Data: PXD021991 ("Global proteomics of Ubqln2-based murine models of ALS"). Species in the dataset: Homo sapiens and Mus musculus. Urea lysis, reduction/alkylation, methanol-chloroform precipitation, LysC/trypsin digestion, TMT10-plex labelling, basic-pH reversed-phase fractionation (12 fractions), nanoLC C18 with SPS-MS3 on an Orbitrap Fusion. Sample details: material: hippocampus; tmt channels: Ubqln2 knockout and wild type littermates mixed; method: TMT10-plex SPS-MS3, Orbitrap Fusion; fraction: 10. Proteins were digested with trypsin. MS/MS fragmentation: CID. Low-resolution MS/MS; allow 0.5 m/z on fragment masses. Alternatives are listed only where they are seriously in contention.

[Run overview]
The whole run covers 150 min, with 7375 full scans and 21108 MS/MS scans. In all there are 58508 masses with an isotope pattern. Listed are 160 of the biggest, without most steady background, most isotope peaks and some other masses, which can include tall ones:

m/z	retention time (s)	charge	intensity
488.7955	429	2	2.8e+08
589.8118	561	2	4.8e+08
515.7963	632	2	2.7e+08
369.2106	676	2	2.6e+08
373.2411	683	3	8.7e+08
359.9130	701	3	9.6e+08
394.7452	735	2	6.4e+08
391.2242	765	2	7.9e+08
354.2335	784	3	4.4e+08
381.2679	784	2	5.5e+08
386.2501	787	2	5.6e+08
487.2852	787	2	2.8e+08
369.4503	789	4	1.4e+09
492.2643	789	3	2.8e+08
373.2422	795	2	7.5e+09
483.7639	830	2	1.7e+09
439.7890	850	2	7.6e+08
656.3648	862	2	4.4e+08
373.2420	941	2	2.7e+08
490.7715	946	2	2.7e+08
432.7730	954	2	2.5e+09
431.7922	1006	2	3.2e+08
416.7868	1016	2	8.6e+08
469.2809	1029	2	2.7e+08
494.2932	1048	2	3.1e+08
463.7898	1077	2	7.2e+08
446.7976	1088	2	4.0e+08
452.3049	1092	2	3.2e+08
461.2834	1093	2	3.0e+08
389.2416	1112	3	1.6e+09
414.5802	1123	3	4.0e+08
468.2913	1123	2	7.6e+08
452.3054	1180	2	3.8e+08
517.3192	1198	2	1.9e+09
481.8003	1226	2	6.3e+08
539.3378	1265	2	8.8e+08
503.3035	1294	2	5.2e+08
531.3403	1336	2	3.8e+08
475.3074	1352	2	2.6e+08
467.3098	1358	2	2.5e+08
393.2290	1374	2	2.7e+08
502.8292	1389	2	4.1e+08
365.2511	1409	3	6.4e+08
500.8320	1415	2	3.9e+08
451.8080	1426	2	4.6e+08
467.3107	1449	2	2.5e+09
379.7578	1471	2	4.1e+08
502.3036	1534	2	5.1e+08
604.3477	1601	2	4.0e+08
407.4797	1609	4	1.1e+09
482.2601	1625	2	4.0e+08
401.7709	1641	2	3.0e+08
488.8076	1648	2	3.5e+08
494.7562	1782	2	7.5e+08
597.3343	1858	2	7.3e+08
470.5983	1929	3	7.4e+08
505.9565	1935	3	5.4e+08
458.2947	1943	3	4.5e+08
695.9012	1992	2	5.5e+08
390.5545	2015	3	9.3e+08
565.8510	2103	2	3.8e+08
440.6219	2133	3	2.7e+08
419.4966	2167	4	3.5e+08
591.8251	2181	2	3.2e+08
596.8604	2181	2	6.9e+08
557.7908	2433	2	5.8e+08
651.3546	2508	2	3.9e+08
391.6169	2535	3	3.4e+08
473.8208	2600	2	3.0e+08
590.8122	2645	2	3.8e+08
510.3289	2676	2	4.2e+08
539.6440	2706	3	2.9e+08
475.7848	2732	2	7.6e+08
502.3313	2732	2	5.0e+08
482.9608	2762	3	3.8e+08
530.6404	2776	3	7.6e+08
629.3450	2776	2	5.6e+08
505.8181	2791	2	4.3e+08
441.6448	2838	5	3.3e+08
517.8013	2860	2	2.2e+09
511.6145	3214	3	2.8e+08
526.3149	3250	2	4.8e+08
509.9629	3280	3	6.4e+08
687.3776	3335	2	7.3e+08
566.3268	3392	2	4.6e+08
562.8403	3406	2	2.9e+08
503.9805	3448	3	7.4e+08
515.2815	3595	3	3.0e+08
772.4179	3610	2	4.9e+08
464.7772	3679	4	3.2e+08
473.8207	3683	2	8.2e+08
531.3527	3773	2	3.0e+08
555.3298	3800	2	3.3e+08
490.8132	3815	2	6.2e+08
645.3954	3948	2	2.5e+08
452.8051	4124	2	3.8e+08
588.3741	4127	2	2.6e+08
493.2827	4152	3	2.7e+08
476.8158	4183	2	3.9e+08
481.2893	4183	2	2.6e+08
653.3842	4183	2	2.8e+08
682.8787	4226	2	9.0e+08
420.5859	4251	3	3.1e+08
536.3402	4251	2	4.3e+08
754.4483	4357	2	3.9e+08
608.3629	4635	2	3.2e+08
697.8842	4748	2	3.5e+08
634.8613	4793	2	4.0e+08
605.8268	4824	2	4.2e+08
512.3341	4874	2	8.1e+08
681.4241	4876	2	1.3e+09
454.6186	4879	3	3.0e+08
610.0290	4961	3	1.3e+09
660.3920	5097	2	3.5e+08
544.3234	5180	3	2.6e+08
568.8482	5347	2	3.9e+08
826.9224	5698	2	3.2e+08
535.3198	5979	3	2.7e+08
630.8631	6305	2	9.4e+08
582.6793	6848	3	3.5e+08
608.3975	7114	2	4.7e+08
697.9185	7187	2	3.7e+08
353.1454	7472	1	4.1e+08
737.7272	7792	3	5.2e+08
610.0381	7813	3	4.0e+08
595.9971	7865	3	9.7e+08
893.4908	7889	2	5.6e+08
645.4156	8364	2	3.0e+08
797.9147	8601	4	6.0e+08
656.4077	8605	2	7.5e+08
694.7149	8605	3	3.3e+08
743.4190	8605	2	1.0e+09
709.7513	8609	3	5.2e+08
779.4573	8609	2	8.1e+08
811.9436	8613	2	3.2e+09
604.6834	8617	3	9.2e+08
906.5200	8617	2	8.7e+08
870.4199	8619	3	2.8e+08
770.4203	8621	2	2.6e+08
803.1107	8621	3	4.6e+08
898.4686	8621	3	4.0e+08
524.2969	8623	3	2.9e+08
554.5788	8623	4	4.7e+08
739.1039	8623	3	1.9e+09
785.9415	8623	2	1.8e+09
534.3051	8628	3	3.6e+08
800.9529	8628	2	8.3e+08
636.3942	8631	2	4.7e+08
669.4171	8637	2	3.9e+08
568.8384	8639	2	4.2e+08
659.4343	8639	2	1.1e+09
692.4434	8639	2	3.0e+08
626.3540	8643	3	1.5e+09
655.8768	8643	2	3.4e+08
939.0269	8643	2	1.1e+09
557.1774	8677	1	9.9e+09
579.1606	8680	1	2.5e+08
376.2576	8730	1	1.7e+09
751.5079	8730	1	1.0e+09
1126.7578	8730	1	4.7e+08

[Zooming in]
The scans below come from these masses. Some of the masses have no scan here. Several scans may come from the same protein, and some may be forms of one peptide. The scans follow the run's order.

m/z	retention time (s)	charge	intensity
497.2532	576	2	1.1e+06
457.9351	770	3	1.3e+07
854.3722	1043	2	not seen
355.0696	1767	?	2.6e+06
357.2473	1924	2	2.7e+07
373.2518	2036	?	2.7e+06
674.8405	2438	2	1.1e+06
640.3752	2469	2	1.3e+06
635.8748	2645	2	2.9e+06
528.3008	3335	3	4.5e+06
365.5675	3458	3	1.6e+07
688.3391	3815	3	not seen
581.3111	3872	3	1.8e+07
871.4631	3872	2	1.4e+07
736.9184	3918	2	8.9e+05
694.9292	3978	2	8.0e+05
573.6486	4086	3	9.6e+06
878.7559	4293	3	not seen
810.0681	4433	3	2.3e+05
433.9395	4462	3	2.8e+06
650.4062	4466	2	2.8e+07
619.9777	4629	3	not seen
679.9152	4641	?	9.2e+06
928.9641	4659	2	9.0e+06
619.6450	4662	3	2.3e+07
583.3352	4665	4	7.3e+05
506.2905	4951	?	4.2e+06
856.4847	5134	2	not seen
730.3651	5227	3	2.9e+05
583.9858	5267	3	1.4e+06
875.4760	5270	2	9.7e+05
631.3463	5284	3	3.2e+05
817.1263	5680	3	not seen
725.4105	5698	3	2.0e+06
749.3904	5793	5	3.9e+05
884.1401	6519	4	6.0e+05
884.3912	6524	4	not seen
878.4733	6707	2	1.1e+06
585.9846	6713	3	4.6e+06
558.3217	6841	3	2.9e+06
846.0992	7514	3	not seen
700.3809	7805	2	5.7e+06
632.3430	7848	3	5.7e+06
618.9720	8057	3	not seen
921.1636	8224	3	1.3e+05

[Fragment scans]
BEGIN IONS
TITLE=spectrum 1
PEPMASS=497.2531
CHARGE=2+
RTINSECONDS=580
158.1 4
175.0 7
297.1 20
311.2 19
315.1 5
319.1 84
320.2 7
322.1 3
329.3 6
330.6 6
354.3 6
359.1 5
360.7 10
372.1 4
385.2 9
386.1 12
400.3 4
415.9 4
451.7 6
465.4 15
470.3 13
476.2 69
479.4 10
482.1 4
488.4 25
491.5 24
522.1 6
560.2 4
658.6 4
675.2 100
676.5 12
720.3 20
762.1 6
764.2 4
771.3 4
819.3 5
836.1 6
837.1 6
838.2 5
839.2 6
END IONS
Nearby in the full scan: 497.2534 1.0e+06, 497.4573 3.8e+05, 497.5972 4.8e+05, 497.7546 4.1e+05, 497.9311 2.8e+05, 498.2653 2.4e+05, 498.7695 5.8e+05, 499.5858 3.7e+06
Call: [TMT6plex]-GIC[Carbamidomethyl]DSGR - almost certain
Protein: Reelin (Reln, Q60841)
Peak assignments: 158.1 y1-NH3; 175.0 y1; 319.1 y3; 354.3 y6^2+; 372.1 a2; 400.3 b2; 488.4 prec-H2O^2+; 560.2 b3; 675.2 b4; 762.1 b5; 819.3 b6

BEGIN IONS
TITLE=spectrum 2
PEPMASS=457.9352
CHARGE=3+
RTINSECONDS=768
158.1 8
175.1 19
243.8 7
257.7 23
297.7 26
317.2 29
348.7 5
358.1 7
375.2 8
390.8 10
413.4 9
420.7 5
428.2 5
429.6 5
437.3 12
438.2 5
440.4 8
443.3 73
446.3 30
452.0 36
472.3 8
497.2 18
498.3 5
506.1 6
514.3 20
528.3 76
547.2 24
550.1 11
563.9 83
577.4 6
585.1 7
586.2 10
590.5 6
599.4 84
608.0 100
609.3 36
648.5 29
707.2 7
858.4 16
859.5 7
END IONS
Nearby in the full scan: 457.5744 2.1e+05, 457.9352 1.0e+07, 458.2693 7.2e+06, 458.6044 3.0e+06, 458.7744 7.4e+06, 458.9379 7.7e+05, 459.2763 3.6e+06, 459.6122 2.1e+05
Call: [TMT6plex]-QRPLTTEAAR - almost certain
Protein: Proline rich 36 (Prr36, E9PV26)
Peak assignments: 158.1 y1-NH3; 175.1 y1; 257.7 b2^2+; 317.2 y3; 358.1 b1; 413.4 b5^2+; 420.7 y8-H2O^2+; 428.2 y4-H2O; 429.6 y8^2+; 446.3 y4; 452.0 prec-H2O^3+; 497.2 b2-NH3; 498.3 b2-NH3 13C; 514.3 b2; 528.3 b7^2+; 547.2 y5; 563.9 b8^2+; 590.5 b9-H2O^2+; 599.4 b9^2+; 648.5 y6; 858.4 y8; 859.5 y8 13C

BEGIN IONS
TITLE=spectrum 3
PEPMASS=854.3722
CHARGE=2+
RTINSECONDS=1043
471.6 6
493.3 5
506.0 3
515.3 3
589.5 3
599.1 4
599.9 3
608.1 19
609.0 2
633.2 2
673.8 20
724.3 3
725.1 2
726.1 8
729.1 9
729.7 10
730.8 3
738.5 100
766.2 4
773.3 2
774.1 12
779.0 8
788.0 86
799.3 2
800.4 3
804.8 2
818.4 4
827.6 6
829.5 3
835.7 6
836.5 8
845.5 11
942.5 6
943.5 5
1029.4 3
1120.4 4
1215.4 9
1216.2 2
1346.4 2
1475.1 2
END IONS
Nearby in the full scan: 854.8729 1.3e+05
Call: [TMT6plex]-GSSQHTDSGEMEVD - almost certain
Protein: Heat shock 70 kDa protein 4L (Hspa4l, P48722)
Peak assignments: 493.3 y4; 589.5 b4; 608.1 b10^2+; 673.8 b11^2+; 729.7 b12-NH3^2+ or b12-H2O^2+; 738.5 b12^2+; 766.2 y7; 779.0 b13-H2O^2+; 788.0 b13^2+; 799.3 a6; 845.5 prec-H2O^2+; 942.5 b7; 1029.4 b8; 1215.4 b10; 1346.4 b11

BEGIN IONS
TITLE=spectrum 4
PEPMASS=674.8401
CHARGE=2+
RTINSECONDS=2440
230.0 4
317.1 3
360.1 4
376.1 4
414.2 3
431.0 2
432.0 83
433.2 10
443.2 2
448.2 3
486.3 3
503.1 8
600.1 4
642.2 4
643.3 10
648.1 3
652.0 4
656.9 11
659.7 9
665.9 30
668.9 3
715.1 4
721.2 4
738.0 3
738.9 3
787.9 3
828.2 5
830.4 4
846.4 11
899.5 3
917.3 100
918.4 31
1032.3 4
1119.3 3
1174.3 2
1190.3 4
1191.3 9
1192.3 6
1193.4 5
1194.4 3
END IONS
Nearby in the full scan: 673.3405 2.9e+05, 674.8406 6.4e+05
Call: [TMT6plex]-SDPVSMPGSSR - almost certain
Protein: BCAS3 microtubule associated cell migration factor (Bcas3, Q8CCN5)
Peak assignments: 317.1 b1; 414.2 b2-H2O; 432.0 b2; 433.2 b2 13C; 503.1 y5; 665.9 prec-H2O^2+; 721.2 y7; 828.2 b6-H2O; 846.4 b6; 917.3 y9; 918.4 y9 13C; 1032.3 y10; 1174.3 b10

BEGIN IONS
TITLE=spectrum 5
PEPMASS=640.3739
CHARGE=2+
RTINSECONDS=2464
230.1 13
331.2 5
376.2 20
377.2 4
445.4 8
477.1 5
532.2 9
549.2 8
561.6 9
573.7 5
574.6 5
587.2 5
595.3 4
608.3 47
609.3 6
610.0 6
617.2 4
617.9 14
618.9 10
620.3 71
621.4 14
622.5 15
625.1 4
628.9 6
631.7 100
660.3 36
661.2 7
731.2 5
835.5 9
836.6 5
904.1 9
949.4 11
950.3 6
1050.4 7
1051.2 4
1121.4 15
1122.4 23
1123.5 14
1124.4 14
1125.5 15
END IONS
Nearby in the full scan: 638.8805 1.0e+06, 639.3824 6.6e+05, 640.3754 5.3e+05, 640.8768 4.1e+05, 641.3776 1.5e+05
Call: [TMT6plex]-TNSQPFK[TMT6plex] - highly likely
Protein: Probable E3 ubiquitin-protein ligase MID2 (Mid2, Q9QUS6) (or a close relative)
Peak assignments: 331.2 b1; 376.2 y1; 377.2 y1 13C; 445.4 b2; 532.2 b3; 620.3 y3; 621.4 y3 13C; 631.7 prec-H2O^2+; 660.3 b4; 661.2 b4 13C; 731.2 y4-NH3; 835.5 y5; 836.6 y5 13C; 949.4 y6; 950.3 y6 13C

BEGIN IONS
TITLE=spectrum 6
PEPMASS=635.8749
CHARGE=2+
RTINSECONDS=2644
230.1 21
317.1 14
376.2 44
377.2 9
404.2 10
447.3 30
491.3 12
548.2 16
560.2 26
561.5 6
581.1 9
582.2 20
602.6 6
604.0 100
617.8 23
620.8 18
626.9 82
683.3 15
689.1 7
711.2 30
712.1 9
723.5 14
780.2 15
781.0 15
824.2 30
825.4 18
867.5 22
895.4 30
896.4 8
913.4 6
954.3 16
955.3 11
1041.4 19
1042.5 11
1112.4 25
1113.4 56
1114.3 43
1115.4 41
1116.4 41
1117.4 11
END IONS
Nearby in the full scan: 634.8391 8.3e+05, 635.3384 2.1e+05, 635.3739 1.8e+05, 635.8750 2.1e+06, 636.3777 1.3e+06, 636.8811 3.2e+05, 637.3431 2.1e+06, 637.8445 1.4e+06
Call: [TMT6plex]-SSSGYLAK[TMT6plex] - almost certain
Protein: Zinc finger FYVE domain-containing protein (Zfyve9, A2A8R0)
Peak assignments: 317.1 b1; 376.2 y1 or a2; 404.2 b2; 447.3 y2; 491.3 b3; 548.2 b4; 560.2 y3; 626.9 prec-H2O^2+; 711.2 b5; 712.1 b5 13C; 723.5 y4; 780.2 y5; 824.2 b6; 825.4 b6 13C; 867.5 y6; 895.4 b7; 896.4 b7 13C; 954.3 y7; 955.3 y7 13C

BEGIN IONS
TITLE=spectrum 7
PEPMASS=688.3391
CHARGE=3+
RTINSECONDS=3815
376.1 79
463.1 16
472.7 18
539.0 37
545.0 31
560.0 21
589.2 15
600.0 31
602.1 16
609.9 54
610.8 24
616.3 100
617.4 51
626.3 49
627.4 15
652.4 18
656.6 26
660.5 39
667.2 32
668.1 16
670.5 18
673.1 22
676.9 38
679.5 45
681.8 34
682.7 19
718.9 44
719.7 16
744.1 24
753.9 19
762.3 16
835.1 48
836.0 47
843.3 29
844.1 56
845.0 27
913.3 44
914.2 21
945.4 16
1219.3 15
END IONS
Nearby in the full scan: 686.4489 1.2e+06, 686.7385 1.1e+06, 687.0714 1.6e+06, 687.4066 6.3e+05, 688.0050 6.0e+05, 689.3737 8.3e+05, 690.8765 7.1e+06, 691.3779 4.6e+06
Call: [TMT6plex]-DNDVAVTNC[Carbamidomethyl]AM[Oxidation]SYK[TMT6plex] at M+1 - almost certain
Protein: Tenascin-R (Tnr, Q8BYI9)
Peak assignments: 376.1 y1; 472.7 b7^2+; 539.0 y2; 560.0 y7^2+; 609.9 y8^2+ or b9^2+; 626.3 y3; 627.4 y3 13C; 673.1 b4; 681.8 prec-H2O^3+; 718.9 b11^2+; 744.1 b5; 762.3 b12^2+; 843.3 b6; 844.1 y5; 845.0 y5 13C; 1219.3 y8

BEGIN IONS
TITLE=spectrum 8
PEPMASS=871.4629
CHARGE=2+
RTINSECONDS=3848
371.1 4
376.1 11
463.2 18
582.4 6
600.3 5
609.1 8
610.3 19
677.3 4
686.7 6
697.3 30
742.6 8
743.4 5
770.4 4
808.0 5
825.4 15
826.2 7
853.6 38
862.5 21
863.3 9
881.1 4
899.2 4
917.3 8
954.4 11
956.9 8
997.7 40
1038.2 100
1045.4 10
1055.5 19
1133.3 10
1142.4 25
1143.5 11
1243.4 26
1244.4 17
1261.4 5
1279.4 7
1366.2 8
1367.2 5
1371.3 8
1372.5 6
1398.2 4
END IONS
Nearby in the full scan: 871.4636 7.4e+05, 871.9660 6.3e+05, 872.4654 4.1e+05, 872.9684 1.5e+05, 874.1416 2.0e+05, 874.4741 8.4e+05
Call: TGVIQTSTEQSFSK[TMT6plex] - almost certain
Protein: Microtubule-associated protein 2 (Map2, P20357)
Peak assignments: 371.1 b4; 376.1 y1; 463.2 y2; 600.3 b6; 610.3 y3; 677.3 y10-H2O^2+; 686.7 y10^2+; 697.3 y4; 770.4 b8-H2O; 825.4 y5; 826.2 y5 13C; 862.5 prec-H2O^2+; 899.2 b9-H2O; 917.3 b9; 954.4 y6; 1045.4 b10; 1055.5 y7; 1142.4 y8; 1143.5 y8 13C; 1243.4 y9; 1244.4 y9 13C; 1261.4 b12-H2O; 1279.4 b12

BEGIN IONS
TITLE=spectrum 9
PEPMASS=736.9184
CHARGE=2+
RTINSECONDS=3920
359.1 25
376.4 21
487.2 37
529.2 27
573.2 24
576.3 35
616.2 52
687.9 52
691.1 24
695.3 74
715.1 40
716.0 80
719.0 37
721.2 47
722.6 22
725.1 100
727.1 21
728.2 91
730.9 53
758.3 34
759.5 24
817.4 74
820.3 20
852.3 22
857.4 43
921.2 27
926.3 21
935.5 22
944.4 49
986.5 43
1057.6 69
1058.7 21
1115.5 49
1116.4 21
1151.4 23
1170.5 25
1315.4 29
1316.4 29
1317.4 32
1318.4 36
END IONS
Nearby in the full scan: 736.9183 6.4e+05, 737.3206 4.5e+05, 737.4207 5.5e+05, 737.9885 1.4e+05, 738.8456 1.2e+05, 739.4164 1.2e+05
Call: [TMT6plex]-QEEVSAAIIQR - almost certain
Protein: Sodium channel protein type 3 subunit alpha (Scn3a, A2ASI5)
Peak assignments: 487.2 b2; 529.2 y4; 616.2 b3; 758.3 y7; 857.4 y8; 944.4 b7; 986.5 y9; 1057.6 b8; 1058.7 b8 13C; 1115.5 y10; 1116.4 y10 13C; 1170.5 b9

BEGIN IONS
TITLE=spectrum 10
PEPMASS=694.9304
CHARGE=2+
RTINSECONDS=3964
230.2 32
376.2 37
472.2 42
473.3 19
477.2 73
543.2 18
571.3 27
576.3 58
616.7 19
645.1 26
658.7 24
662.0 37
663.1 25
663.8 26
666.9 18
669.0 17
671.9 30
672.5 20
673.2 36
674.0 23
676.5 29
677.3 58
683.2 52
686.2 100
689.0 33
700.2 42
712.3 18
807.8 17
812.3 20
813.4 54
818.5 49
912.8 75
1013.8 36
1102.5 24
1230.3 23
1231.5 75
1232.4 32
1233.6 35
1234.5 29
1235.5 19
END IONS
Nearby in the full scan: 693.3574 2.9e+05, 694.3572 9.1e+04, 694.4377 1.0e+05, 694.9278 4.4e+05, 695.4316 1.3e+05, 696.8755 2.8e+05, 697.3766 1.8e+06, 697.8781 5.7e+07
Call: [TMT6plex]-GGQVQ[Deamidated]IVTK[TMT6plex] - almost certain
Protein: Microtubule-associated protein 2 (Map2, P20357)
Peak assignments: 376.2 y1; 472.2 b3; 477.2 y2; 571.3 b4; 576.3 y3; 672.5 y4-NH3 or a5; 686.2 prec-H2O^2+; 700.2 b5; 813.4 b6; 818.5 y5; 1102.5 y8

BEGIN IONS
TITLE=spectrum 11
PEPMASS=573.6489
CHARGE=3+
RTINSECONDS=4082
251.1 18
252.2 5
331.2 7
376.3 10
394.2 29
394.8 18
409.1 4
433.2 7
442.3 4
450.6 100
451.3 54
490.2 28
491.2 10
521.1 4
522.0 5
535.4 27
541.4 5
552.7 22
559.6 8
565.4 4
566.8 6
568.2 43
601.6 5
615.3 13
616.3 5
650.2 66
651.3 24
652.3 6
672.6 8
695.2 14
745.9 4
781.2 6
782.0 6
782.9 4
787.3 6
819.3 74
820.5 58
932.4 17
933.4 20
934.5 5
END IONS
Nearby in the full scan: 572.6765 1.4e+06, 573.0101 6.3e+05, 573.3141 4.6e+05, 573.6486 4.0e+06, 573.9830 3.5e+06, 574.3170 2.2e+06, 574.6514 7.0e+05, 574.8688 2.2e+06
Call: [TMT6plex]-TPIYDLHC[Carbamidomethyl]NK[TMT6plex] - almost certain
Protein: BCAS3 microtubule associated cell migration factor (Bcas3, Q8CCN5)
Peak assignments: 331.2 b1; 376.3 y1; 394.2 y4^2+; 450.6 y5^2+; 490.2 y2; 491.2 y2 13C; 535.4 b7^2+; 541.4 b3; 615.3 b8^2+; 650.2 y3; 651.3 y3 13C; 695.2 y9^2+; 787.3 y4; 819.3 b5; 932.4 b6

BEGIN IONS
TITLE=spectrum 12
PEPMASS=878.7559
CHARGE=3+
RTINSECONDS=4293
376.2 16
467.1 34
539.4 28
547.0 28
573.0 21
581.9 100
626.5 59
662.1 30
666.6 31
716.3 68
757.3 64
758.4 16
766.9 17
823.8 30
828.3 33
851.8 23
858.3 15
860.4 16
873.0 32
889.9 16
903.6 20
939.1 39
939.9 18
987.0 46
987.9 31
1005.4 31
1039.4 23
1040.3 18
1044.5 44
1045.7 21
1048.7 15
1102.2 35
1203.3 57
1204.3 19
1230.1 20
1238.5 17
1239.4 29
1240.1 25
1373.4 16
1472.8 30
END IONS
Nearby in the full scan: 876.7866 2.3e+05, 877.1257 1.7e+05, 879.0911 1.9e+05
Call: [TMT6plex]-STEDRDNDVAVTNC[Carbamidomethyl]AMSYK[TMT6plex] - almost certain
Protein: Tenascin-R (Tnr, Q8BYI9)
Peak assignments: 376.2 y1; 467.1 b6^2+; 539.4 y2; 547.0 b3; 581.9 b8^2+; 662.1 b4; 666.6 b10^2+; 716.3 b11^2+; 757.3 y4; 758.4 y4 13C; 766.9 b12^2+; 823.8 b13^2+; 828.3 y5; 851.8 y13^2+; 873.0 prec-H2O^3+; 903.6 b14^2+; 939.1 b15^2+; 987.0 y15^2+; 1005.4 b16^2+; 1039.4 b17-H2O^2+; 1044.5 y16^2+; 1048.7 b17^2+; 1102.2 y7; 1203.3 y8; 1204.3 y8 13C; 1373.4 y10; 1472.8 y11

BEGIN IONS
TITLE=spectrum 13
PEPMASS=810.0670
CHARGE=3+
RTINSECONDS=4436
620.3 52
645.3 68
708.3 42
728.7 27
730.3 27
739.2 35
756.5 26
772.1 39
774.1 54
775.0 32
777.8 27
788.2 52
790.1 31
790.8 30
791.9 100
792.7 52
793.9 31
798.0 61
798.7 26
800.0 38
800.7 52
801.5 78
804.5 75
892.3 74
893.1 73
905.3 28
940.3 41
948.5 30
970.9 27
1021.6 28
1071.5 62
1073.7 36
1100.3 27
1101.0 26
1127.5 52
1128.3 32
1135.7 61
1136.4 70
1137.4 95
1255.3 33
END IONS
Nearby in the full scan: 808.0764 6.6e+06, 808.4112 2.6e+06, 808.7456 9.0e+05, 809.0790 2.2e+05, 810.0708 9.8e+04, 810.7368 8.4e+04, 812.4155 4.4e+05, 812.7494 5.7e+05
Call: [TMT6plex]-GVSGDREENSFSLNSSISSAR - highly likely
Protein: Microtubule-associated protein 2 (Map2, P20357)
Peak assignments: 620.3 y6; 645.3 b5; 801.5 b6; 892.3 y16^2+; 905.3 b15^2+; 948.5 b16^2+; 1021.6 y10; 1071.5 y20^2+; 1127.5 b20^2+

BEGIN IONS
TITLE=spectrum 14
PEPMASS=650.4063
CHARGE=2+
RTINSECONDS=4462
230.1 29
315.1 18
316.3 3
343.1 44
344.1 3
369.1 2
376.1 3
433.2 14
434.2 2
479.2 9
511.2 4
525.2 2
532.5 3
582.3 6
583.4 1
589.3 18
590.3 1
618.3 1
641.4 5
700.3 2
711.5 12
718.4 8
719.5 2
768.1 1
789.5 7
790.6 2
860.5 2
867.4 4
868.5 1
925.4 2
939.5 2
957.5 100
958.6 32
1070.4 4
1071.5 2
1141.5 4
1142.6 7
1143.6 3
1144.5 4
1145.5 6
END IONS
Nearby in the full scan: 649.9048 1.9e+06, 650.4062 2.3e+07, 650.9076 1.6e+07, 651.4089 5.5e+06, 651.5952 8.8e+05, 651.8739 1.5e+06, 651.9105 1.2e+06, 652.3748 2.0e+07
Call: [TMT6plex]-LPAAEGVGK[TMT6plex] - almost certain
Protein: WD repeat-containing protein 7 (Wdr7, Q920I9)
Peak assignments: 315.1 a1; 343.1 b1; 376.1 y1; 433.2 y2; 434.2 y2 13C; 479.2 y8^2+; 511.2 b3; 582.3 b4; 583.4 b4 13C; 589.3 y4; 590.3 y4 13C; 641.4 prec-H2O^2+; 700.3 y5-H2O; 711.5 b5; 718.4 y5; 719.5 y5 13C; 789.5 y6; 790.6 y6 13C; 860.5 y7; 867.4 b7; 868.5 b7 13C; 939.5 y8-H2O; 957.5 y8; 958.6 y8 13C

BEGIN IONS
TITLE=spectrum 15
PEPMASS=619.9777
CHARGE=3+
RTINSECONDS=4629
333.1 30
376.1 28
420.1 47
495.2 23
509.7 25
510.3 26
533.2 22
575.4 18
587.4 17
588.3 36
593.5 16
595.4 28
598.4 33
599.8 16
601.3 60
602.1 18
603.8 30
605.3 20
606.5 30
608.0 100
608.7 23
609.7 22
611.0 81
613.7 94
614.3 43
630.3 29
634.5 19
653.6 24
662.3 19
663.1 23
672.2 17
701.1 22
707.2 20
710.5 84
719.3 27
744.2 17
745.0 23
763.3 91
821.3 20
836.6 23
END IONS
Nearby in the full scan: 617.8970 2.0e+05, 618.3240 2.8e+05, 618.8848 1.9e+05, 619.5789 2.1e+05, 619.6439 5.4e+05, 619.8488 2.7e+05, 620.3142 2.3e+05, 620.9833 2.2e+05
Call: [TMT6plex]-EENSFSLNSSISSAR at M+1 - almost certain
Protein: Microtubule-associated protein 2 (Map2, P20357)
Peak assignments: 333.1 y3; 420.1 y4; 533.2 y5; 613.7 prec-H2O^3+; 663.1 b10^2+; 672.2 b4-NH3; 707.2 y7; 710.5 b11-H2O^2+; 719.3 b11^2+; 763.3 b12^2+; 821.3 y8

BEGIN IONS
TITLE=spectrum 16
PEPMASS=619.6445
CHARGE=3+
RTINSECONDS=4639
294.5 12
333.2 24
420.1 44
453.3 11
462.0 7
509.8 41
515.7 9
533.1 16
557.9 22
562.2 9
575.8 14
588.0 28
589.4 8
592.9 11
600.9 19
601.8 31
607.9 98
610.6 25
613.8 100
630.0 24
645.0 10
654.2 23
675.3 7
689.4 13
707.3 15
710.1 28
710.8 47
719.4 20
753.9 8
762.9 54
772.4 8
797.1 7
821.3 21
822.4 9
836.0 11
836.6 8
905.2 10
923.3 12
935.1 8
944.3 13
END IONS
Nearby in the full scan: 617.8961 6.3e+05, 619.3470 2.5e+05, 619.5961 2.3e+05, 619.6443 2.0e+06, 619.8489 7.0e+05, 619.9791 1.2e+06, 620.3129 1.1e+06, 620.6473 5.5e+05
Call: [TMT6plex]-EENSFSLNSSISSAR - almost certain
Protein: Microtubule-associated protein 2 (Map2, P20357)
Peak assignments: 333.2 y3; 420.1 y4; 509.8 b7-H2O^2+; 533.1 y5; 575.8 b8^2+ or y11-H2O^2+; 613.8 prec-H2O^3+; 689.4 b4; 707.3 y7; 719.4 b11^2+; 753.9 b12-H2O^2+; 762.9 b12^2+; 821.3 y8; 822.4 y8 13C; 923.3 b6

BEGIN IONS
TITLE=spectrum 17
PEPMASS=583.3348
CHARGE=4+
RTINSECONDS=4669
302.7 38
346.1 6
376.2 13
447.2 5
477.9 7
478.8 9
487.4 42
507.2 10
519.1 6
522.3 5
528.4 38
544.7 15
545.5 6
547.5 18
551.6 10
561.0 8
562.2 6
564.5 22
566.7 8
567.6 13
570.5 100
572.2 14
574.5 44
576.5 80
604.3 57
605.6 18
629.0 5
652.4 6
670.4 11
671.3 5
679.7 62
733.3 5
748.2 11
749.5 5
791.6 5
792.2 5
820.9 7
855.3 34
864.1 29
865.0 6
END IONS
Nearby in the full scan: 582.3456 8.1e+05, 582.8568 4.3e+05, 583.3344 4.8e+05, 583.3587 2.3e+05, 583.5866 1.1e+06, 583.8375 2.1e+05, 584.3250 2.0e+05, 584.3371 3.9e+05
Call: [TMT6plex]-RGPGVGVHVPATPQGSPMK[TMT6plex] - almost certain
Protein: Tubulin-specific chaperone cofactor E-like protein (Tbcel, Q8C5W3)
Peak assignments: 302.7 y3^2+; 346.1 y4^2+; 376.2 y1; 487.4 y7^2+; 507.2 y2; 528.4 b14^3+; 544.7 b9^2+; 547.5 b15^3+; 576.5 b16^3+; 604.3 y3; 629.0 b11^2+; 670.4 b12-H2O^2+; 679.7 b12^2+; 748.2 y5; 792.2 b14^2+; 864.1 b16^2+

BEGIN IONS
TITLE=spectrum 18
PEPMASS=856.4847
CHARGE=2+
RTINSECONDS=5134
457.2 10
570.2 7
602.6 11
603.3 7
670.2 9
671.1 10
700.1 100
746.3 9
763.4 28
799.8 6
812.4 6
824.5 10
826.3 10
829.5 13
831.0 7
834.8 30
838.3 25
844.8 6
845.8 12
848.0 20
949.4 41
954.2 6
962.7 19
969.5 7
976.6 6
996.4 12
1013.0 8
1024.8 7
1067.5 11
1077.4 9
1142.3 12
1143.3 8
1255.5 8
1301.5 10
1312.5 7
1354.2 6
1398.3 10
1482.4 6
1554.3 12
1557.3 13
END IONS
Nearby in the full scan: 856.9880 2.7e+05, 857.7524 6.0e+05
Call: [TMT6plex]-GLGITYDQASTK[TMT6plex] - almost certain
Protein: Microtubule-associated protein 2 (Map2, P20357)
Peak assignments: 457.2 b3; 570.2 b4; 671.1 b5; 746.3 y5-NH3; 763.4 y5; 949.4 b7; 1077.4 b8; 1142.3 y8; 1143.3 y8 13C; 1255.5 y9; 1312.5 y10

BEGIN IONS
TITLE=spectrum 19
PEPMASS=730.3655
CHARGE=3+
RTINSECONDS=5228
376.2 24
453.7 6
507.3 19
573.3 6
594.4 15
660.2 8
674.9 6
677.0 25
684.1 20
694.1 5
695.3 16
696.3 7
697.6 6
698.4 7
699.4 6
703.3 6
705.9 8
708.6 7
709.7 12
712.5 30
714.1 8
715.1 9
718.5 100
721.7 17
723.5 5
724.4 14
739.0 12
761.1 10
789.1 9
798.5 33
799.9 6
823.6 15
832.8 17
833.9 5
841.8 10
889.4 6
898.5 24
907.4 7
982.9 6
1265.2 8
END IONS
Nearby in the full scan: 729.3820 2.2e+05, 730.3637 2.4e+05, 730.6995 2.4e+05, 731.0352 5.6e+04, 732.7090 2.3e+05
Call: [TMT6plex]-DDLSTN[Deamidated]GGFQTQTSMK[TMT6plex] - more likely than not; [TMT6plex]-DDLSTNGGFQ[Deamidated]TQTSMK[TMT6plex] - less likely
Too few site-determining ions to place the modification firmly.
Protein: Dedicator of cytokinesis protein 10 (Dock10, Q8BZN6)
Peak assignments for the leading candidate: 376.2 y1; 507.3 y2; 573.3 b3; 594.4 y3; 660.2 b4; 674.9 b11-H2O^2+; 684.1 b11^2+; 695.3 y4; 696.3 y4 13C; 705.9 y11-H2O^2+; 715.1 y11^2+; 724.4 prec-H2O^3+; 739.0 b12-H2O^2+; 761.1 b5; 798.5 b13^2+; 799.9 y13-H2O^2+; 823.6 y5; 832.8 b14-H2O^2+; 841.8 b14^2+; 898.5 b15-H2O^2+

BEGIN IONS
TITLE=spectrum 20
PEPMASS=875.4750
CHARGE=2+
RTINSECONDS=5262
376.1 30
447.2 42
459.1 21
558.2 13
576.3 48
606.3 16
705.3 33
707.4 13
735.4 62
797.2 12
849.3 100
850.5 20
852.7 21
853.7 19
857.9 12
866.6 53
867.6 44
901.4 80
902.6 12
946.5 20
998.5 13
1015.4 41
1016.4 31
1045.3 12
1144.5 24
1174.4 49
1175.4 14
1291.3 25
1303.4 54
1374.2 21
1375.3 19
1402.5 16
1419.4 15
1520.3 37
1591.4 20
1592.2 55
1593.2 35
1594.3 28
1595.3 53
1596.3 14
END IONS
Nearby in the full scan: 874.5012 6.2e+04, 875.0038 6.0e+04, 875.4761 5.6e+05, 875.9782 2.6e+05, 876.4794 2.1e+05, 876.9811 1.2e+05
Call: [TMT6plex]-TQFENPVEEAK[TMT6plex] - almost certain
Protein: Membrane-associated guanylate kinase, WW and PDZ domain-containing protein 3 (Magi3, Q9EQJ9)
Peak assignments: 376.1 y1; 447.2 y2; 459.1 b2; 558.2 y3-H2O; 576.3 y3; 606.3 b3; 705.3 y4; 735.4 b4; 849.3 b5; 866.6 prec-H2O^2+; 901.4 y6; 902.6 y6 13C; 946.5 b6; 998.5 y7-NH3; 1015.4 y7; 1016.4 y7 13C; 1045.3 b7; 1144.5 y8; 1174.4 b8; 1175.4 b8 13C; 1303.4 b9

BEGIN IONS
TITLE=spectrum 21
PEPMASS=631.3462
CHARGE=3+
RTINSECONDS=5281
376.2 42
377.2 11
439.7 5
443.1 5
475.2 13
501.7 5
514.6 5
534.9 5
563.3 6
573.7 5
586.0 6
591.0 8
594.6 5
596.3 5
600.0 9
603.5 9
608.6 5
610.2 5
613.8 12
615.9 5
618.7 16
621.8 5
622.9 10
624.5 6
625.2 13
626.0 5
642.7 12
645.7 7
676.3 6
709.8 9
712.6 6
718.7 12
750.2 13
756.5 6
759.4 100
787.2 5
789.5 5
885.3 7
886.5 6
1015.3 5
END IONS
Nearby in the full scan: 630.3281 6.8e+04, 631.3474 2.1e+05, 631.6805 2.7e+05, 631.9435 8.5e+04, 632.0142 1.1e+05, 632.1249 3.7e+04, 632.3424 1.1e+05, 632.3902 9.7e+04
Call: [TMT6plex]-VQESLVEDC[Carbamidomethyl]QVK[TMT6plex] - almost certain
Protein: Pericentrin (Pcnt, P48725)
Peak assignments: 376.2 y1; 377.2 y1 13C; 439.7 y5^2+; 443.1 b6^2+; 475.2 y2; 603.5 y3; 610.2 y8^2+; 625.2 prec-H2O^3+; 718.7 y10^2+; 750.2 b11-H2O^2+ or b11-NH3^2+; 759.4 b11^2+; 885.3 b6

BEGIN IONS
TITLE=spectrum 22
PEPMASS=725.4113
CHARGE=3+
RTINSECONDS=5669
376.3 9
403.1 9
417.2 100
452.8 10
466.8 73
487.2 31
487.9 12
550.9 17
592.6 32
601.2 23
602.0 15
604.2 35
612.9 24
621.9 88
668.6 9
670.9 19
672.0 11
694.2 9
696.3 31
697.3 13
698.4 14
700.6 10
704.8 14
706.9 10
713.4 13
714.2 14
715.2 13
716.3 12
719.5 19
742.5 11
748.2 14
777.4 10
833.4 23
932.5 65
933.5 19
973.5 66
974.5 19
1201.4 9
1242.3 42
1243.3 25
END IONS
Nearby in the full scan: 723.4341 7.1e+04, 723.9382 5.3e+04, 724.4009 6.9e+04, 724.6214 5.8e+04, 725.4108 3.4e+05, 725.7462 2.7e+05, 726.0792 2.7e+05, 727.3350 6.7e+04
Relative to scan 17, the neutral mass is about 156.10 Da lighter. The peaks in common include that scan's y1, y3, y5 and y7^2+. Moved by the same mass, divided by the ion's charge: that scan's b9^2+ to 466.8 (b8^2+ here), b11^2+ to 550.9 (b10^2+ here), b12^2+ to 601.2 (b11^2+ here), b14^2+ to 714.2 (b13^2+ here).
Call: [TMT6plex]-GPGVGVHVPATPQGSPMK[TMT6plex] - almost certain
Protein: Tubulin-specific chaperone cofactor E-like protein (Tbcel, Q8C5W3)
Peak assignments: 376.3 y1; 417.2 b7^2+; 466.8 b8^2+; 487.2 y7^2+; 550.9 b10^2+; 601.2 b11^2+; 604.2 y3; 612.9 y10-H2O^2+; 621.9 y10^2+; 696.3 b6; 697.3 b6 13C; 704.8 b13-H2O^2+; 714.2 b13^2+; 719.5 prec-H2O^3+; 742.5 b14^2+; 748.2 y5; 833.4 b7; 932.5 b8; 933.5 b8 13C; 973.5 y7; 974.5 y7 13C

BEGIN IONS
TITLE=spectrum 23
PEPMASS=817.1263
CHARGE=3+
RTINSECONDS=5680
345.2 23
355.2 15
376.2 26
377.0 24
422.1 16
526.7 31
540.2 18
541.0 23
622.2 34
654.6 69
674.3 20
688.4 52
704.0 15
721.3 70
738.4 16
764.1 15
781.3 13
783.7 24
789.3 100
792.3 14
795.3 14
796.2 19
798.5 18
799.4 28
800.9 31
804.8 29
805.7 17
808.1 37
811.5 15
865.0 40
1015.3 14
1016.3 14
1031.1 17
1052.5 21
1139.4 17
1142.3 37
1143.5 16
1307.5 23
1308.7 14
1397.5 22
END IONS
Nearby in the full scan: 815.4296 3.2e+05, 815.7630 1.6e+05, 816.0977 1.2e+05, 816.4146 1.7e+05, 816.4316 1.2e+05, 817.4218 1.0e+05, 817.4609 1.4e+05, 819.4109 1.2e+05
Call: [TMT6plex]-TYQVPPVQPASPGSHNALK[TMT6plex] - highly likely
Protein: WD repeat-containing protein 7 (Wdr7, Q920I9)
Peak assignments: 376.2 y1; 526.7 y8^2+; 622.2 b3; 654.6 y11^2+; 674.3 y4; 721.3 b4; 865.0 y15^2+; 1052.5 y8; 1139.4 y9; 1142.3 b8; 1143.5 b8 13C; 1307.5 y11; 1308.7 y11 13C; 1397.5 b11

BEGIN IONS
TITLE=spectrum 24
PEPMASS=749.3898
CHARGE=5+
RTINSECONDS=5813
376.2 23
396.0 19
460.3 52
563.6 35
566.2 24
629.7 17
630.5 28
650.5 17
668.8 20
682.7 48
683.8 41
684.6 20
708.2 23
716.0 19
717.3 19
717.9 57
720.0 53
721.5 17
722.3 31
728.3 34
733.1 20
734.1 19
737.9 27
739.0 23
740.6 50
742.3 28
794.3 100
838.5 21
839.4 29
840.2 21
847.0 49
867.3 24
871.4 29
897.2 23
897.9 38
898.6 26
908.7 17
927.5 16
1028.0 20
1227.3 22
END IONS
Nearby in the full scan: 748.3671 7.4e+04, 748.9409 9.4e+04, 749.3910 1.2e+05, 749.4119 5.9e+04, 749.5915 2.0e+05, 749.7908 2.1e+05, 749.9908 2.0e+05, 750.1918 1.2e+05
Call: [TMT6plex]-EESYESSGEHESLTMESLK[TMT6plex]PDEGK[TMT6plex]K[TMT6plex] - almost certain
Protein: Microtubule-associated protein 2 (Map2, P20357)
Peak assignments: 376.2 y1; 396.0 y3^2+; 460.3 a2 or y4^2+; 566.2 y6^2+; 682.7 b10^2+; 838.5 b13-H2O^2+; 867.3 b5; 871.4 b19^3+; 897.9 b14^2+; 1028.0 b16^2+; 1227.3 b9

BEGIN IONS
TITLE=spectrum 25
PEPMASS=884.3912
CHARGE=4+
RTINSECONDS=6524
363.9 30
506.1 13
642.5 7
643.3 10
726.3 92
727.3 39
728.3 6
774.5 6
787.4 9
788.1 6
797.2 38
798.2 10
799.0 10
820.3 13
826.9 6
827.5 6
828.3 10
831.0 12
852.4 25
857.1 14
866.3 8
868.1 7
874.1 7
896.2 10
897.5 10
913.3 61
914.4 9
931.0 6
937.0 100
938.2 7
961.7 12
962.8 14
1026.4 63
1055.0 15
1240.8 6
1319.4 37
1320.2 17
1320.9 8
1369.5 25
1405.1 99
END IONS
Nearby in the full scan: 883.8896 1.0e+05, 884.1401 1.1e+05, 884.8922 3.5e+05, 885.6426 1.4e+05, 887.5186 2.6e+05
Call: [TMT6plex]-GHC[Carbamidomethyl]QEGLC[Carbamidomethyl]IC[Carbamidomethyl]EEGYQGPDC[Carbamidomethyl]SAVAPPEDLR at M+1 - more likely than not; [TMT6plex]-GHC[Carbamidomethyl]Q[Deamidated]EGLC[Carbamidomethyl]IC[Carbamidomethyl]EEGYQGPDC[Carbamidomethyl]SAVAPPEDLR - less likely; [TMT6plex]-GHC[Carbamidomethyl]QEGLC[Carbamidomethyl]IC[Carbamidomethyl]EEGYQ[Deamidated]GPDC[Carbamidomethyl]SAVAPPEDLR - less likely
The extra dalton could be deamidation or an isotope peak.
Protein: Tenascin-R (Tnr, Q8BYI9)
Peak assignments for the leading candidate: 363.9 y6^2+; 506.1 b7^2+; 726.3 y6; 727.3 y6 13C; 787.4 b11^2+; 797.2 y7; 798.2 y7 13C; 896.2 y8; 961.7 b14^2+; 1026.4 b15^2+; 1240.8 b19^2+; 1319.4 b21^2+; 1369.5 b22^2+; 1405.1 b23^2+

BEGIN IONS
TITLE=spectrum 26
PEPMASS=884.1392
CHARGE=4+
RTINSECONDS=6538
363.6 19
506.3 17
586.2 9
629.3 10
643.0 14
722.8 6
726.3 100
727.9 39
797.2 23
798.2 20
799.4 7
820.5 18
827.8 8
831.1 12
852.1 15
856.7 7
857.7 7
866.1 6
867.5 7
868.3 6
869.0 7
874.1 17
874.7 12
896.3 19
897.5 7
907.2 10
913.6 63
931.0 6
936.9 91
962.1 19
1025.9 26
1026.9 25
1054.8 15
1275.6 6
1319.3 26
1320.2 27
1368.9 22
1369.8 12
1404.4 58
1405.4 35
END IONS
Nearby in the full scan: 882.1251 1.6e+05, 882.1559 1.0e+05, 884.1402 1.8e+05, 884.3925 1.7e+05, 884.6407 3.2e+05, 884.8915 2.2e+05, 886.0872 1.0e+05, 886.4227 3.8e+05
Call: [TMT6plex]-GHC[Carbamidomethyl]QEGLC[Carbamidomethyl]IC[Carbamidomethyl]EEGYQGPDC[Carbamidomethyl]SAVAPPEDLR - highly likely
Protein: Tenascin-R (Tnr, Q8BYI9)
Peak assignments: 363.6 y6^2+; 506.3 b7^2+; 586.2 b8^2+; 629.3 y5; 643.0 b9^2+; 722.8 b10^2+; 726.3 y6; 797.2 y7; 852.1 b12^2+; 896.3 y8; 962.1 b14^2+; 1025.9 b15^2+; 1054.8 b16^2+; 1319.3 b21^2+; 1368.9 b22^2+; 1404.4 b23^2+

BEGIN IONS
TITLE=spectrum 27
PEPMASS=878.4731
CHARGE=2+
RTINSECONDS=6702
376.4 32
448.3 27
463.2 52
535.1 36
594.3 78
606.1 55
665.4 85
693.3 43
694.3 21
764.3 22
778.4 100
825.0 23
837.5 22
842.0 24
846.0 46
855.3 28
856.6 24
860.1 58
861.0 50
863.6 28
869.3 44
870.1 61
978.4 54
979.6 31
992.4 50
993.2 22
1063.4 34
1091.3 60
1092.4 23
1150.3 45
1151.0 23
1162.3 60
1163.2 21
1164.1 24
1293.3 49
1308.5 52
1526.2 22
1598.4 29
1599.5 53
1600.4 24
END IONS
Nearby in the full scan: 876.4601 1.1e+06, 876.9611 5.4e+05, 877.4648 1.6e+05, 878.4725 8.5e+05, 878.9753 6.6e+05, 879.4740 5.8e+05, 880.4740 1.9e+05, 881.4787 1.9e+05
Call: [TMT6plex]-SMSASADVLAMSK[TMT6plex] - almost certain
Protein: Cytochrome b-c1 complex subunit Rieske, mitochondrial (Uqcrfs1, Q9CR68)
Peak assignments: 376.4 y1; 448.3 b2; 463.2 y2; 535.1 b3; 594.3 y3; 606.1 b4; 665.4 y4; 693.3 b5; 694.3 b5 13C; 764.3 b6; 778.4 y5; 869.3 prec-H2O^2+; 870.1 prec-NH3^2+; 978.4 b8; 992.4 y7; 993.2 y7 13C; 1063.4 y8; 1091.3 b9; 1092.4 b9 13C; 1150.3 y9; 1162.3 b10; 1163.2 b10 13C; 1293.3 b11; 1308.5 y11

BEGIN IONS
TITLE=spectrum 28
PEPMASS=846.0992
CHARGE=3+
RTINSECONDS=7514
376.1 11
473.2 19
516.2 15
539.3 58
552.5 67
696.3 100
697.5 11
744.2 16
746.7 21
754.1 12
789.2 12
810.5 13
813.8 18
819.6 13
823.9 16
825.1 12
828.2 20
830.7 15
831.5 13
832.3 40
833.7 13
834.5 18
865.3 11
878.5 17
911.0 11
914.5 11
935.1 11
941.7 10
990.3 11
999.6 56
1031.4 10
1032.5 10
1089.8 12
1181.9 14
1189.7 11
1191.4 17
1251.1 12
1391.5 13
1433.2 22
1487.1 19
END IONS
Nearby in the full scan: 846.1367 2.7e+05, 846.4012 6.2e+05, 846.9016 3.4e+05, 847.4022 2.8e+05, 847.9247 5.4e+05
Call: [TMT6plex]-SPLHSGPGSPASGSFC[Carbamidomethyl]LEPPGLR - highly likely
Protein: Sterile alpha motif domain-containing protein 14 (Samd14, Q8K070)
Peak assignments: 376.1 b5^2+; 539.3 y5; 696.3 y13^2+; 744.2 y14^2+; 865.3 y17^2+; 878.5 b16^2+; 935.1 b17^2+; 941.7 y8; 999.6 b18^2+; 1181.9 b22^2+

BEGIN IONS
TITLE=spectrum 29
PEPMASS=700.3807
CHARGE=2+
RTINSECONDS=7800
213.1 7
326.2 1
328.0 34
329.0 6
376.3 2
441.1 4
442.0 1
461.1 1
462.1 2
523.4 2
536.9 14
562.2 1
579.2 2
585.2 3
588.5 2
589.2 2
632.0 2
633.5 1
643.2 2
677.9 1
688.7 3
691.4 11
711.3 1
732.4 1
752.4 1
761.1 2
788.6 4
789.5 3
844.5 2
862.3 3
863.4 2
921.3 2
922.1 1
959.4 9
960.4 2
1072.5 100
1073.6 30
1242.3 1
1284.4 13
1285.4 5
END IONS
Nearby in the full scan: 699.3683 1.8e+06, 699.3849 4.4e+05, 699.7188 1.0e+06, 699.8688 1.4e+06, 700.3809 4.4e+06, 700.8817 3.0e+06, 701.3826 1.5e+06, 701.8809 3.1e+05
Call: [TMT6plex]-VIVDTSDLPDP - almost certain
Protein: TNF receptor-associated factor 3 (Traf3, Q60803)
Peak assignments: 213.1 y2-H2O; 328.0 y3; 441.1 y4; 442.0 y4 13C; 523.4 b3-H2O; 691.4 prec-H2O^2+; 844.5 b6; 959.4 b7; 960.4 b7 13C; 1072.5 b8; 1073.6 b8 13C; 1284.4 b10; 1285.4 b10 13C

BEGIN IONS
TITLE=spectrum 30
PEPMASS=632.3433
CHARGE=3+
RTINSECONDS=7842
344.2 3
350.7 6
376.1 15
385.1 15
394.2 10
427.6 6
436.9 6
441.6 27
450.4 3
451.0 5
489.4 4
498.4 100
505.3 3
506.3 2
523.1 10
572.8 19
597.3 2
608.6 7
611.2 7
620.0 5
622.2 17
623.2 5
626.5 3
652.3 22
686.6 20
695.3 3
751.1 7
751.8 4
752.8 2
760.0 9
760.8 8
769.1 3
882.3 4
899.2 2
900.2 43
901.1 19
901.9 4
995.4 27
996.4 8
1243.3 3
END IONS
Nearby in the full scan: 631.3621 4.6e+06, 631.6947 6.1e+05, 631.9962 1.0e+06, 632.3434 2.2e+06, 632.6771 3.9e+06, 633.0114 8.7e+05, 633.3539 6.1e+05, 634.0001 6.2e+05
Call: [TMT6plex]-GHEFSIPFVEM[Oxidation]K[TMT6plex] - almost certain
Protein: Tenascin-R (Tnr, Q8BYI9)
Peak assignments: 350.7 b4^2+; 376.1 y1; 385.1 b5-H2O^2+; 394.2 b5^2+; 441.6 b6-H2O^2+; 498.4 y6^2+; 523.1 y2; 572.8 b8^2+; 622.2 b9^2+; 652.3 y3; 686.6 b10^2+; 760.0 b11^2+; 769.1 b5-H2O; 882.3 b6-H2O; 900.2 b6; 901.1 b6 13C; 995.4 y6; 996.4 y6 13C; 1243.3 b9

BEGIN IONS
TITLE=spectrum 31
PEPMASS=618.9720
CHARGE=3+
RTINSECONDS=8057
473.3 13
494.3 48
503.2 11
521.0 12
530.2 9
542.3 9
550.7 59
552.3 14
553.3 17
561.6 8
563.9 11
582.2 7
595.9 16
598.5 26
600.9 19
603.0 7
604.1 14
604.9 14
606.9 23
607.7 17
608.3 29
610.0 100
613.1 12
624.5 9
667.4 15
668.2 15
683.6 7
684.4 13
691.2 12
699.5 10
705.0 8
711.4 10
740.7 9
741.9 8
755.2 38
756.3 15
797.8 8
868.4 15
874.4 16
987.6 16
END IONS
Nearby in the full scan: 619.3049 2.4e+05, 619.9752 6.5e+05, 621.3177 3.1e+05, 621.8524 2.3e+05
Call: [TMT6plex]-EQSWNILFSEC[Carbamidomethyl]GR - almost certain
Protein: TBC1 domain family member 8B (Tbc1d8b, A3KGB4)
Peak assignments: 494.3 b6^2+; 503.2 y4-H2O; 521.0 y4; 550.7 b7^2+; 608.3 y5; 613.1 prec-H2O^3+; 624.5 b8^2+; 668.2 b9^2+; 755.2 y6; 756.3 y6 13C; 868.4 y7; 874.4 b5; 987.6 b6

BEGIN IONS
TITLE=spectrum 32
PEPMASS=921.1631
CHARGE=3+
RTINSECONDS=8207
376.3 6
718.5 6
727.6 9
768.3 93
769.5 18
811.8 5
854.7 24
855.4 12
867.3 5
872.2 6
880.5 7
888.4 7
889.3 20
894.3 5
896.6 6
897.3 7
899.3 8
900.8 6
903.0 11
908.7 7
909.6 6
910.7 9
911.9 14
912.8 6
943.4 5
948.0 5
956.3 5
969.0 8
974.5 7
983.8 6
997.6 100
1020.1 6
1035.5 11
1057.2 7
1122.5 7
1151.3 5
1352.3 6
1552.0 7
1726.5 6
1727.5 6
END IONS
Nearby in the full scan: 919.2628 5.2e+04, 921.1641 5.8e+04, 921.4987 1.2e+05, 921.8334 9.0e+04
Call: [TMT6plex]-MPDEPEEPVVTVSSPAVPPPTK[TMT6plex] - highly likely
Protein: Bromodomain-containing protein 4 (Brd4, Q9ESU6)
Peak assignments: 376.3 y1; 727.6 b11^2+; 768.3 y5; 854.7 b14-H2O^2+; 867.3 y6; 948.0 b16^2+; 997.6 b17^2+; 1035.5 y8; 1057.2 b7; 1122.5 y9; 1352.3 b10; 1726.5 b14; 1727.5 b14 13C

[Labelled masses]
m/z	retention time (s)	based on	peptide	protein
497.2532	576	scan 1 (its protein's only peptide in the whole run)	[TMT6plex]-GIC[Carbamidomethyl]DSGR	Reln (rests on one peptide)
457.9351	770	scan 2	[TMT6plex]-QRPLTTEAAR	Prr36
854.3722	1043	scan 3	[TMT6plex]-GSSQHTDSGEMEVD	Hspa4l
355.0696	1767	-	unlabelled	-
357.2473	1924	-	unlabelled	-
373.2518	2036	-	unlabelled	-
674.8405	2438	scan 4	[TMT6plex]-SDPVSMPGSSR	Bcas3
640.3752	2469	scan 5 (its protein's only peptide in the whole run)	[TMT6plex]-TNSQPFK[TMT6plex]	Mid2 (or a close relative) (rests on one peptide)
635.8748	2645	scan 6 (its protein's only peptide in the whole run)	[TMT6plex]-SSSGYLAK[TMT6plex]	Zfyve9 (rests on one peptide)
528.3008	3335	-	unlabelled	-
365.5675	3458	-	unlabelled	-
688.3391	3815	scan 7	[TMT6plex]-DNDVAVTNC[Carbamidomethyl]AM[Oxidation]SYK[TMT6plex] at M+1	Tnr
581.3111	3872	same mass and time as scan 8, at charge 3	TGVIQTSTEQSFSK[TMT6plex]	Map2
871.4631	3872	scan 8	TGVIQTSTEQSFSK[TMT6plex]	Map2
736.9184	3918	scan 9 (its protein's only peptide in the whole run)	[TMT6plex]-QEEVSAAIIQR	Scn3a (rests on one peptide)
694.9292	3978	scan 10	[TMT6plex]-GGQVQ[Deamidated]IVTK[TMT6plex]	Map2
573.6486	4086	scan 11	[TMT6plex]-TPIYDLHC[Carbamidomethyl]NK[TMT6plex]	Bcas3
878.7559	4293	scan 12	[TMT6plex]-STEDRDNDVAVTNC[Carbamidomethyl]AMSYK[TMT6plex]	Tnr
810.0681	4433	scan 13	[TMT6plex]-GVSGDREENSFSLNSSISSAR	Map2
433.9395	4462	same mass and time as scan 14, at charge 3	[TMT6plex]-LPAAEGVGK[TMT6plex]	Wdr7
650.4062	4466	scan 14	[TMT6plex]-LPAAEGVGK[TMT6plex]	Wdr7
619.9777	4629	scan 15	[TMT6plex]-EENSFSLNSSISSAR at M+1	Map2
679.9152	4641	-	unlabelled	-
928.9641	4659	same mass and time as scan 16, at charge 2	[TMT6plex]-EENSFSLNSSISSAR	Map2
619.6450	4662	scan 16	[TMT6plex]-EENSFSLNSSISSAR	Map2
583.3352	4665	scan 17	[TMT6plex]-RGPGVGVHVPATPQGSPMK[TMT6plex]	Tbcel
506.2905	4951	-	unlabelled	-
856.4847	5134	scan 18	[TMT6plex]-GLGITYDQASTK[TMT6plex]	Map2
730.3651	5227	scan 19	[TMT6plex]-DDLSTN[Deamidated]GGFQTQTSMK[TMT6plex] (site uncertain)	Dock10
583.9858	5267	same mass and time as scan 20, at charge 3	[TMT6plex]-TQFENPVEEAK[TMT6plex]	Magi3
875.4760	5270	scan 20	[TMT6plex]-TQFENPVEEAK[TMT6plex]	Magi3
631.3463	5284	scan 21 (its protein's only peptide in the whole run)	[TMT6plex]-VQESLVEDC[Carbamidomethyl]QVK[TMT6plex]	Pcnt (rests on one peptide)
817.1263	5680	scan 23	[TMT6plex]-TYQVPPVQPASPGSHNALK[TMT6plex]	Wdr7
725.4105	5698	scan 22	[TMT6plex]-GPGVGVHVPATPQGSPMK[TMT6plex]	Tbcel
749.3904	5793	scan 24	[TMT6plex]-EESYESSGEHESLTMESLK[TMT6plex]PDEGK[TMT6plex]K[TMT6plex]	Map2
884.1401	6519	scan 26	[TMT6plex]-GHC[Carbamidomethyl]QEGLC[Carbamidomethyl]IC[Carbamidomethyl]EEGYQGPDC[Carbamidomethyl]SAVAPPEDLR	Tnr
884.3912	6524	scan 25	[TMT6plex]-GHC[Carbamidomethyl]QEGLC[Carbamidomethyl]IC[Carbamidomethyl]EEGYQGPDC[Carbamidomethyl]SAVAPPEDLR at M+1 (uncertain)	Tnr
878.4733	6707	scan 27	[TMT6plex]-SMSASADVLAMSK[TMT6plex]	Uqcrfs1
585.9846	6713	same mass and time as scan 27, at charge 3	[TMT6plex]-SMSASADVLAMSK[TMT6plex]	Uqcrfs1
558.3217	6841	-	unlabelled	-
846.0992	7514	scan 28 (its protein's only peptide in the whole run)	[TMT6plex]-SPLHSGPGSPASGSFC[Carbamidomethyl]LEPPGLR	Samd14 (rests on one peptide)
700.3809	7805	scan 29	[TMT6plex]-VIVDTSDLPDP	Traf3
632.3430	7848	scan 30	[TMT6plex]-GHEFSIPFVEM[Oxidation]K[TMT6plex]	Tnr
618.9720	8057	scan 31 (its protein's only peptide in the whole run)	[TMT6plex]-EQSWNILFSEC[Carbamidomethyl]GR	Tbc1d8b (rests on one peptide)
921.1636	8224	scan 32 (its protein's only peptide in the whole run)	[TMT6plex]-MPDEPEEPVVTVSSPAVPPPTK[TMT6plex]	Brd4 (rests on one peptide)

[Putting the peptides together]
- Scans 4 and 11: 2 peptides of BCAS3 microtubule associated cell migration factor (Bcas3, Q8CCN5). These scans cover residues 185-194 and 797-807 of its 928 residues.
- Scans 7, 12, 25, 26 and 30: 4 peptides of Tenascin-R (Tnr, Q8BYI9). These scans cover residues 305-333, 1277-1295 and 1328-1339 of its 1358 residues.
- Scans 8, 10, 13, 15, 16, 18 and 24: 6 peptides of Microtubule-associated protein 2 (Map2, P20357). These scans cover residues 466-479, 993-1004, 1134-1158, 1558-1578 and 1690-1698 of its 1828 residues.
- Scans 14 and 23: 2 peptides of WD repeat-containing protein 7 (Wdr7, Q920I9). These scans cover residues 869-877 and 1445-1463 of its 1489 residues.
- Scans 17 and 22: 2 peptides of Tubulin-specific chaperone cofactor E-like protein (Tbcel, Q8C5W3). These scans cover residues 26-44 of its 424 residues.